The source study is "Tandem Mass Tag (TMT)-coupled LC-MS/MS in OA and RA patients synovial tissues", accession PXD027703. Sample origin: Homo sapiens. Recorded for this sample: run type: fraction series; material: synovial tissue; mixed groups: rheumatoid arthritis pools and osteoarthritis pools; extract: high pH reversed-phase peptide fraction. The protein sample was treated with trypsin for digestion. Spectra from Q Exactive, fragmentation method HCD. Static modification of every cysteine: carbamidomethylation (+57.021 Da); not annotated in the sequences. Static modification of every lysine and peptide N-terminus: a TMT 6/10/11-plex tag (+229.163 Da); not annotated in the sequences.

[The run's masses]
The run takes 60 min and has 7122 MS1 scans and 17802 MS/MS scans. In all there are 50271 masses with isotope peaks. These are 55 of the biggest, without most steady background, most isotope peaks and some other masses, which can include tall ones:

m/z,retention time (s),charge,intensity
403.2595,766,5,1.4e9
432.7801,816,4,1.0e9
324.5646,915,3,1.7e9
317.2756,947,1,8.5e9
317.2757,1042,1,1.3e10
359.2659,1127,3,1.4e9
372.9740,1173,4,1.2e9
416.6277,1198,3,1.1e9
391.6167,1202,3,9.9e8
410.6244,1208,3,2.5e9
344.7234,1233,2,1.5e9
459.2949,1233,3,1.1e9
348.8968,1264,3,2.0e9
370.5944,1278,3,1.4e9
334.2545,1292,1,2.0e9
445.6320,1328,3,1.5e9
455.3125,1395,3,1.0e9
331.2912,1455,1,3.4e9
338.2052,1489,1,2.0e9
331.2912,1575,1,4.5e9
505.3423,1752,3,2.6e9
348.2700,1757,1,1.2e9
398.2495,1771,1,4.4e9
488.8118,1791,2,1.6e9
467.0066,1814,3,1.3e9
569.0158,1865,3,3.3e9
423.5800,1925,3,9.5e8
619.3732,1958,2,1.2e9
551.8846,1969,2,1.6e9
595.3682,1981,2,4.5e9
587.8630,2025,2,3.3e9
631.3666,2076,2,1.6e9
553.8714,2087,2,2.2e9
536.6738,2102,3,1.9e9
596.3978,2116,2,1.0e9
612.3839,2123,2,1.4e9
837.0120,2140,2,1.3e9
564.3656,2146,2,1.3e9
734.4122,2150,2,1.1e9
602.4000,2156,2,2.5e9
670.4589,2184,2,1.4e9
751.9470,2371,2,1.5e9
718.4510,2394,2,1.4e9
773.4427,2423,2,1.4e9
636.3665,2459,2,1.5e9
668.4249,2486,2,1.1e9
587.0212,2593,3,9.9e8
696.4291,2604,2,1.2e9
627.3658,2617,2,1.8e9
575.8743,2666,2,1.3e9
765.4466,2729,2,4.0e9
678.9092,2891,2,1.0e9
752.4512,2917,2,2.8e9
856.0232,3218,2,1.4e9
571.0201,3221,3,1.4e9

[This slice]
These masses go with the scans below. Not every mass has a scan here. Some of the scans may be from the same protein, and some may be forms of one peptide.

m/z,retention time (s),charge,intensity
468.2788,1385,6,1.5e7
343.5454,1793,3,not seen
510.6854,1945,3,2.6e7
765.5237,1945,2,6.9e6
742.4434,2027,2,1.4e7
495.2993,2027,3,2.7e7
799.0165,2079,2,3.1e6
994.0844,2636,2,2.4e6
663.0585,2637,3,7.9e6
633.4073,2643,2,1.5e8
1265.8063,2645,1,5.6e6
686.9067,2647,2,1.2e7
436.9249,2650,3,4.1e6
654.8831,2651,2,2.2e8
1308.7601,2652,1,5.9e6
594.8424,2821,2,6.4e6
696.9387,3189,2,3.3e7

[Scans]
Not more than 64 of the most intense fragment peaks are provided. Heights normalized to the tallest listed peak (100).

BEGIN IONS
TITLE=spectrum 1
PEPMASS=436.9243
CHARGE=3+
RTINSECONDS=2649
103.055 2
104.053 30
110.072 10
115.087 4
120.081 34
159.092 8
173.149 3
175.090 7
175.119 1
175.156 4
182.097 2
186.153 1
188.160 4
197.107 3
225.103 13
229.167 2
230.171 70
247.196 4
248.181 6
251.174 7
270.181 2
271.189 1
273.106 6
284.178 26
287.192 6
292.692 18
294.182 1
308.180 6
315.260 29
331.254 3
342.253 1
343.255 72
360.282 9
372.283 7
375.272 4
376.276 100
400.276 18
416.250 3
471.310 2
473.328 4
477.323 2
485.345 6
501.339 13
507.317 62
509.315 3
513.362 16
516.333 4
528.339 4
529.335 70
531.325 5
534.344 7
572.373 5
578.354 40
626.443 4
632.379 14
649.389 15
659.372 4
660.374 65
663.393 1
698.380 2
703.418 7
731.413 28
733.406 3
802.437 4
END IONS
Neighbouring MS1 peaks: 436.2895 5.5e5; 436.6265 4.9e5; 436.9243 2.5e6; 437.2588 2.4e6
Identified fragments: 376.276 [y1], 507.317 [y2], 578.354 [y3], 649.389 [y4], 343.255 [b1], 529.335 [b2], 660.374 [b3], 731.413 [b4], 315.260 [a1], 501.339 [a2], 632.379 [a3], 703.418 [a4], 104.053 [imm M], 159.092 [imm W], 230.171 [tag ion]
Suggested sequence: LWMAAMK
Confidence: firm
Alternative assignments: none found
Source protein: Glutathione S-transferase omega-1 (GSTO1, P78417)

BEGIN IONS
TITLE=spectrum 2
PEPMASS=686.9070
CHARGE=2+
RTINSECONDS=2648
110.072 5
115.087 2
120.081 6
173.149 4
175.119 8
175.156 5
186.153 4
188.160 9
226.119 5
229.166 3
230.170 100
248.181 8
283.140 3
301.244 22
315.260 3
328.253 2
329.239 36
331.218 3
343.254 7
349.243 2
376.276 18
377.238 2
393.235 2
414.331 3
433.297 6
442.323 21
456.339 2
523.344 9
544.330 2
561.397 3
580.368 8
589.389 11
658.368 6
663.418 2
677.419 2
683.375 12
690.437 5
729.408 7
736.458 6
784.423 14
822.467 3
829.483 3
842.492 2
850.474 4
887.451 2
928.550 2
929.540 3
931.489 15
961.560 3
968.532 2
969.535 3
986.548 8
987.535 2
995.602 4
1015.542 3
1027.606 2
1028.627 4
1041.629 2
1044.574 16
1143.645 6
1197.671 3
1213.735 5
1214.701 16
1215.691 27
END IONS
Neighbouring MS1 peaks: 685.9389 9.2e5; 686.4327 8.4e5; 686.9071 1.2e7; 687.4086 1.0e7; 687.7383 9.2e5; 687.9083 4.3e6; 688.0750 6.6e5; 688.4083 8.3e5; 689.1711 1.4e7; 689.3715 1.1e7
Identified fragments: 376.276 [y1], 523.344 [y2], 683.375 [y3], 784.423 [y4], 931.489 [y5], 1044.574 [y6], 329.239 [b1], 442.323 [b2], 589.389 [b3], 690.437 [b4], 850.474 [b5], 301.244 [a1], 414.331 [a2], 561.397 [a3], 120.081 [imm F], 230.170 [tag ion]
Suggested sequence: VLFTCFK
Confidence: firm
Alternative assignments: none found
Source protein: DNA topoisomerase 2-beta (TOP2B, Q02880) (or a close relative)

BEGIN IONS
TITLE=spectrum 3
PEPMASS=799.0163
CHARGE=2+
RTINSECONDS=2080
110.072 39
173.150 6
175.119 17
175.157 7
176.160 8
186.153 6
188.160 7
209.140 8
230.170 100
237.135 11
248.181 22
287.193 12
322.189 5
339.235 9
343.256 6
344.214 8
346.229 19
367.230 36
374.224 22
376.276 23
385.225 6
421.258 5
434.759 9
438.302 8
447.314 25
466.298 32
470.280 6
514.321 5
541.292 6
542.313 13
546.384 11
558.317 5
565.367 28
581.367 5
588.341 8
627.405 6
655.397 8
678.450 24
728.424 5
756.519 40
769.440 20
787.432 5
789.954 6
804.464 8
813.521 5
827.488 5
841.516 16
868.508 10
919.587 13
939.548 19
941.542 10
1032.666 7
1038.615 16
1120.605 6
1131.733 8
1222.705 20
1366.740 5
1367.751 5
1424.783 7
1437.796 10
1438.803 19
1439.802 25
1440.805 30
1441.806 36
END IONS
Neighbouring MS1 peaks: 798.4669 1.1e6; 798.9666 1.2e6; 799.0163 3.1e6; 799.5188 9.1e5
Identified fragments: 376.276 [y1], 447.314 [y2], 546.384 [y3], 756.519 [y5], 919.587 [y6], 1032.666 [y7], 1131.733 [y8], 367.230 [b1], 466.298 [b2], 565.367 [b3], 678.450 [b4], 841.516 [b5], 421.258 [b5^2+], 339.235 [a1], 438.302 [a2], 813.521 [a5], 110.072 [imm H], 230.170 [tag ion]
Suggested sequence: HVVLYPLVAK
Confidence: firm
Alternative assignments: none found
Source protein: AH receptor-interacting protein (AIP, O00170)

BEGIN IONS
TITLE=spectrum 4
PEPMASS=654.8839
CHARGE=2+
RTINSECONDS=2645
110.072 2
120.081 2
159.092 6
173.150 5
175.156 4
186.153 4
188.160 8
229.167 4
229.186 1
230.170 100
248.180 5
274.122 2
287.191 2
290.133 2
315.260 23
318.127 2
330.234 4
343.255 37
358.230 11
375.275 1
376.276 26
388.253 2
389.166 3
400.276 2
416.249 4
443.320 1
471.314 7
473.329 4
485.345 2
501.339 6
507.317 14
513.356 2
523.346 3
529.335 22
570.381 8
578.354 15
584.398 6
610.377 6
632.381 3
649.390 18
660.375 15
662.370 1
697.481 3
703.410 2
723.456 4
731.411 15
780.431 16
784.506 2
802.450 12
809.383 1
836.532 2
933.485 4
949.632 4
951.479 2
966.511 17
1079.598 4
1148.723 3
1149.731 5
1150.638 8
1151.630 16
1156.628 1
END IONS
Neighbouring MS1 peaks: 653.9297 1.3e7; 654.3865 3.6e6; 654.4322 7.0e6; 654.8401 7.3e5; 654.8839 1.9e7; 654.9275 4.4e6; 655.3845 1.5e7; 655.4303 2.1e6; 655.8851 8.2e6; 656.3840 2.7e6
Same neutral mass as scan 1, in a different charge state and at about the same time. Recurring here: that scan's b1, b2, b3, b4, y1, y2, y3 and y4.
Identified fragments: 376.276 [y1], 507.317 [y2], 578.354 [y3], 649.390 [y4], 780.431 [y5], 966.511 [y6], 343.255 [b1], 529.335 [b2], 660.375 [b3], 731.411 [b4], 802.450 [b5], 933.485 [b6], 315.260 [a1], 501.339 [a2], 632.381 [a3], 274.122 [MAA internal], 290.133 [WM-CO internal], 318.127 [WM internal], 389.166 [WMA internal], 159.092 [imm W], 230.170 [tag ion]
Suggested sequence: LWMAAMK
Confidence: firm
Alternative assignments: none found
Source protein: Glutathione S-transferase omega-1 (GSTO1, P78417)

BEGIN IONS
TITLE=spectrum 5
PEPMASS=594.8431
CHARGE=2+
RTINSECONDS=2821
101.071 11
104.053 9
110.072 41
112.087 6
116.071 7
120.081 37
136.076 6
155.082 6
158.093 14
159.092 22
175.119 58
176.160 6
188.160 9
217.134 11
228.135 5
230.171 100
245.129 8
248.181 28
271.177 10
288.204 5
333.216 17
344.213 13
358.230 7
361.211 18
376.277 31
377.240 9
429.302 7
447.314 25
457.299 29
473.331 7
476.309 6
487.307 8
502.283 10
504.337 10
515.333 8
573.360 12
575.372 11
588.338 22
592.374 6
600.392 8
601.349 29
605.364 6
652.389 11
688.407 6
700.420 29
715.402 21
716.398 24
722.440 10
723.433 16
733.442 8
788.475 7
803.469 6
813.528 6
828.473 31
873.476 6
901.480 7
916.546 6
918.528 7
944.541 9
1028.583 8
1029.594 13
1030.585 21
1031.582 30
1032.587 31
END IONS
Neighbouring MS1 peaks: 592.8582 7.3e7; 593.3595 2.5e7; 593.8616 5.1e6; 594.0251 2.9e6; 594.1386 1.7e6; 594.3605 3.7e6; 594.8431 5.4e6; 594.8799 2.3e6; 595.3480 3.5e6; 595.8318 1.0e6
Identified fragments: 175.119 [y1], 288.204 [y2], 828.473 [y7], 361.211 [b1], 715.402 [b5], 901.480 [b6], 158.093 [y1-NH3], 271.177 [y2-NH3], 333.216 [a1], 104.053 [imm M], 112.087 [imm R-NH3], 159.092 [imm W], 230.171 [tag ion]
Suggested sequence: MPSLGWLR
Confidence: firm
Alternative assignments: none found
Source protein: BCL2/adenovirus E1B 19 kDa protein-interacting protein 2 (BNIP2, Q12982)

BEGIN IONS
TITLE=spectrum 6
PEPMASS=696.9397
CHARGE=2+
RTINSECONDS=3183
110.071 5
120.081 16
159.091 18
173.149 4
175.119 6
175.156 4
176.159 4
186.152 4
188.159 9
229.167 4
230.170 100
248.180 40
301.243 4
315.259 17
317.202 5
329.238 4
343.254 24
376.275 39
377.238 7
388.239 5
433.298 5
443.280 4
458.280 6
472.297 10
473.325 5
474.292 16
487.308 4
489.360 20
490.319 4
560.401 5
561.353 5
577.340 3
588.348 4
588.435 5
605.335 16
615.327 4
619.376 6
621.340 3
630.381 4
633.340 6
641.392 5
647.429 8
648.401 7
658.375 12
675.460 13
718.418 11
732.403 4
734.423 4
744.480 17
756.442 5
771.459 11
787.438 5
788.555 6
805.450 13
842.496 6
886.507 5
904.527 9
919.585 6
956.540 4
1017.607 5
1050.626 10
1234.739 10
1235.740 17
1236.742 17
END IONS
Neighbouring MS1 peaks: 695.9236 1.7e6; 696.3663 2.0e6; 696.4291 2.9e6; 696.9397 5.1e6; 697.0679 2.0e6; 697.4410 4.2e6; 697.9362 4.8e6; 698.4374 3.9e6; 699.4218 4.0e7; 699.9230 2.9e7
Identified fragments: 376.275 [y1], 489.360 [y2], 588.435 [y3], 675.460 [y4], 919.585 [y6], 1050.626 [y7], 343.254 [b1], 474.292 [b2], 605.335 [b3], 718.418 [b4], 805.450 [b5], 904.527 [b6], 1017.607 [b7], 787.438 [b5-H2O], 886.507 [b6-H2O], 315.259 [a1], 577.340 [a3], 230.170 [tag ion]
Suggested sequence: IMMLSVLK
Confidence: firm
Alternative assignments: none found
Source protein: UDP-glucose:glycoprotein glucosyltransferase 1 (UGGT1, Q9NYU2)

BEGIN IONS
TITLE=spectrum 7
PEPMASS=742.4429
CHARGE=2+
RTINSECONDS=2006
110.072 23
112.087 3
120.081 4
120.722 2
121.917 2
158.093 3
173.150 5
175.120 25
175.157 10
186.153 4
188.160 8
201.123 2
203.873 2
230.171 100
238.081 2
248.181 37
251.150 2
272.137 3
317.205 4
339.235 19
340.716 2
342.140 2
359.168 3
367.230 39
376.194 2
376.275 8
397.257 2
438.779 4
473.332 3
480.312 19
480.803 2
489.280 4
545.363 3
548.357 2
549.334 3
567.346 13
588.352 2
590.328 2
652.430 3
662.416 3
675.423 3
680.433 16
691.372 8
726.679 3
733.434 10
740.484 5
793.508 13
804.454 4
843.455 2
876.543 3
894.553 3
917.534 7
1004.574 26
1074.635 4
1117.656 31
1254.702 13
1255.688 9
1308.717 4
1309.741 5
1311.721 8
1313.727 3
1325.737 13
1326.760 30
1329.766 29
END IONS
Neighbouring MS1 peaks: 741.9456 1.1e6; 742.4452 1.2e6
Identified fragments: 175.120 [y1], 376.194 [y3], 489.280 [y4], 590.328 [y5], 691.372 [y6], 804.454 [y7], 917.534 [y8], 1004.574 [y9], 1117.656 [y10], 367.230 [b1], 480.312 [b2], 567.346 [b3], 680.433 [b4], 793.508 [b5], 397.257 [b5^2+], 894.553 [b6], 158.093 [y1-NH3], 272.137 [y2-NH3], 359.168 [y3-NH3], 549.334 [b3-H2O], 662.416 [b4-H2O], 876.543 [b6-H2O], 438.779 [b6-H2O^2+], 339.235 [a1], 652.430 [a4], 733.434 [precursor-H2O^2+], 201.123 [LS internal], 110.072 [imm H], 112.087 [imm R-NH3], 230.171 [tag ion]
Suggested sequence: HLSLLTTLSNR
Confidence: firm
Alternative assignments: none found
Source protein: Vitamin D-binding protein (GC, P02774)

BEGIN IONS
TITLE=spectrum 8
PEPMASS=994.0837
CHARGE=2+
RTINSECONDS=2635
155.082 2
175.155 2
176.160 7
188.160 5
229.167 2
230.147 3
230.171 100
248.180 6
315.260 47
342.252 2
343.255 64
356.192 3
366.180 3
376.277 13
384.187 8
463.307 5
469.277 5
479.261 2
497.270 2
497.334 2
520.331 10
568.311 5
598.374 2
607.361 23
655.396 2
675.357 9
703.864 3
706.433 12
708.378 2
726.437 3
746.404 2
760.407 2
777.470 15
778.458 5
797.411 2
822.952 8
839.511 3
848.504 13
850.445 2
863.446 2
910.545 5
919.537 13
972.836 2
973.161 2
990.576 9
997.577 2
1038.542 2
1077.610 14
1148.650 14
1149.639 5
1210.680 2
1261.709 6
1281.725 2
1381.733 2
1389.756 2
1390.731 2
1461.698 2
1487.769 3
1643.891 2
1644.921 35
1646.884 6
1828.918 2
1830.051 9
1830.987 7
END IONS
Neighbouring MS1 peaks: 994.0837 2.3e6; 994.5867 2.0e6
Identified fragments: 376.277 [y1], 463.307 [y2], 520.331 [y3], 607.361 [y4], 706.433 [y5], 777.470 [y6], 848.504 [y7], 919.537 [y8], 990.576 [y9], 1077.610 [y10], 1148.650 [y11], 1261.709 [y12], 1644.921 [y17], 822.952 [y17^2+], 343.255 [b1], 497.334 [b3], 598.374 [b4], 655.396 [b5], 726.437 [b6], 839.511 [b7], 910.545 [b8], 997.577 [b9], 1210.680 [b12], 1281.725 [b13], 315.260 [a1], 155.082 [PG internal], 384.187 [PGTGA internal], 497.270 [PGTGAL internal], 230.171 [tag ion]
Suggested sequence: IPGTGALASAAAAVSGSK
Confidence: firm
Alternative assignments: none found
Source protein: Reticulon-2 (RTN2, O75298)

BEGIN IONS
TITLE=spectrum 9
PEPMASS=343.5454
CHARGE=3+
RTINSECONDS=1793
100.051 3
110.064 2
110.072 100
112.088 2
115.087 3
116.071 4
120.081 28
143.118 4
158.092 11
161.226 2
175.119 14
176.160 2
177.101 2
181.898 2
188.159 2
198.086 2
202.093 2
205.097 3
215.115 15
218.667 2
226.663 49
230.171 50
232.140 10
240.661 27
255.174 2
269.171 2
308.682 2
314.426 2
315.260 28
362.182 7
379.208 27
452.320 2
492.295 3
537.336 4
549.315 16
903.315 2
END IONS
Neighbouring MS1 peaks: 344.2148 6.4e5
Identified fragments: 175.119 [y1], 232.140 [y2], 379.208 [y3], 492.295 [y4], 549.315 [y5], 240.661 [b2^2+], 537.336 [b3], 269.171 [b3^2+], 158.092 [y1-NH3], 215.115 [y2-NH3], 362.182 [y3-NH3], 315.260 [a1], 452.320 [a2], 177.101 [FG-CO internal], 205.097 [FG internal], 110.072 [imm H], 112.088 [imm R-NH3], 120.081 [imm F], 230.171 [tag ion]
Suggested sequence: LHGLFGR
Confidence: firm
Alternative assignments: none found
Source protein: Cytochrome c (CYCS, P99999)

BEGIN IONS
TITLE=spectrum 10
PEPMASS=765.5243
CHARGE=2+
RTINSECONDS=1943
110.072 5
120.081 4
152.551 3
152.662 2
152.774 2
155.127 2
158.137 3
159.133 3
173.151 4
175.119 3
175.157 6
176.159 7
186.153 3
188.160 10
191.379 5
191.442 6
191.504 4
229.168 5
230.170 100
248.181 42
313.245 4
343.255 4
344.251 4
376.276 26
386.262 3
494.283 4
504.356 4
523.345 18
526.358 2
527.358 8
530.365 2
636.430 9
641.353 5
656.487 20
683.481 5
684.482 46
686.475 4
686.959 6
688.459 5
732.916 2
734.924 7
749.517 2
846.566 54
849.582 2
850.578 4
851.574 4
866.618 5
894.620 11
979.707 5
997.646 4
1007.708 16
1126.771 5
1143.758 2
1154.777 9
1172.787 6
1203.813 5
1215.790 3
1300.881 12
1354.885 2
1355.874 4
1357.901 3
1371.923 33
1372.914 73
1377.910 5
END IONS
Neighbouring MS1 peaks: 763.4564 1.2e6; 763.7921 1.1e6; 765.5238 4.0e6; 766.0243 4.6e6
Identified fragments: 376.276 [y1], 523.345 [y2], 636.430 [y3], 749.517 [y4], 846.566 [y5], 684.482 [b2], 894.620 [b4], 1007.708 [b5], 504.356 [b5^2+], 1154.777 [b6], 656.487 [a2], 979.707 [a5], 1126.771 [a6], 120.081 [imm F], 230.170 [tag ion]
Suggested sequence: PKPLLFK
Confidence: firm
Alternative assignments: none found
Source protein: UDP-glucose:glycoprotein glucosyltransferase 1 (UGGT1, Q9NYU2)

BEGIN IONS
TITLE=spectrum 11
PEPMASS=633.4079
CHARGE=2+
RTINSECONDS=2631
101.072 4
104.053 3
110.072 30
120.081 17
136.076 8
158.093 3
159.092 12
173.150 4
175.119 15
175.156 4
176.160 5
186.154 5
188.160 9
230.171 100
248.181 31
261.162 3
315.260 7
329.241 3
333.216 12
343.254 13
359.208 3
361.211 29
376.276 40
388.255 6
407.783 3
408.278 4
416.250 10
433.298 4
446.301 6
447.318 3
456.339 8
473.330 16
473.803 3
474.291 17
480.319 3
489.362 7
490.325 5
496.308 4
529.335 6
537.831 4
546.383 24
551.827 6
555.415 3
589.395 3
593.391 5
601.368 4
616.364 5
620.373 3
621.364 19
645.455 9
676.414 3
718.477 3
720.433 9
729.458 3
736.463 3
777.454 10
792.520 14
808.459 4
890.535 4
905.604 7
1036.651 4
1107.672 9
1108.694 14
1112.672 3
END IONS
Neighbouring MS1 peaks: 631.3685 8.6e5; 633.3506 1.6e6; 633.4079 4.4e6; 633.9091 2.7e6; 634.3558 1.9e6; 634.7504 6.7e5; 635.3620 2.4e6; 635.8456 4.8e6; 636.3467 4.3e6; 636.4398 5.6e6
Identified fragments: 376.276 [y1], 489.362 [y2], 546.383 [y3], 645.455 [y4], 792.520 [y5], 905.604 [y6], 361.211 [b1], 474.291 [b2], 621.364 [b3], 720.433 [b4], 777.454 [b5], 890.535 [b6], 333.216 [a1], 446.301 [a2], 104.053 [imm M], 120.081 [imm F], 230.171 [tag ion]
Suggested sequence: MIFVGIK
Confidence: firm
Alternative assignments: none found
Source protein: Cytochrome c (CYCS, P99999)

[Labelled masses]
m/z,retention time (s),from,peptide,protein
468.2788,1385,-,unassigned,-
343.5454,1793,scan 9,LHGLFGR,CYCS
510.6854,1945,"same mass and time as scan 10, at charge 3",PKPLLFK,UGGT1
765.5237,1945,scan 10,PKPLLFK,UGGT1
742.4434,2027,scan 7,HLSLLTTLSNR,GC
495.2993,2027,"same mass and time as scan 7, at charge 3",HLSLLTTLSNR,GC
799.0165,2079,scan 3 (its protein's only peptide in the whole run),HVVLYPLVAK,AIP (rests on one peptide)
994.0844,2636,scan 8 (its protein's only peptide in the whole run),IPGTGALASAAAAVSGSK,RTN2 (rests on one peptide)
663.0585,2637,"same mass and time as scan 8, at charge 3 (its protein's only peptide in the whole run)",IPGTGALASAAAAVSGSK,RTN2 (rests on one peptide)
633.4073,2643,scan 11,MIFVGIK,CYCS
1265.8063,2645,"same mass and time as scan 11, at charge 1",MIFVGIK,CYCS
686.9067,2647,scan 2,VLFTCFK,TOP2B (or a close relative)
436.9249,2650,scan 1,LWMAAMK,GSTO1
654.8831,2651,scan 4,LWMAAMK,GSTO1
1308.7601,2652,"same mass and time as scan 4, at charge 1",LWMAAMK,GSTO1
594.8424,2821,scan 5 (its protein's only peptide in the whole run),MPSLGWLR,BNIP2 (rests on one peptide)
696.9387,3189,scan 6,IMMLSVLK,UGGT1

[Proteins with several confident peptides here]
- Scans 6 and 10: 2 peptides of UDP-glucose:glycoprotein glucosyltransferase 1 (UGGT1, Q9NYU2). These scans cover residues 175-181 and 1273-1280 of its 1555 residues.
- Scans 9 and 11: 2 peptides of Cytochrome c (CYCS, P99999). These scans cover residues 33-39 and 81-87 of its 105 residues.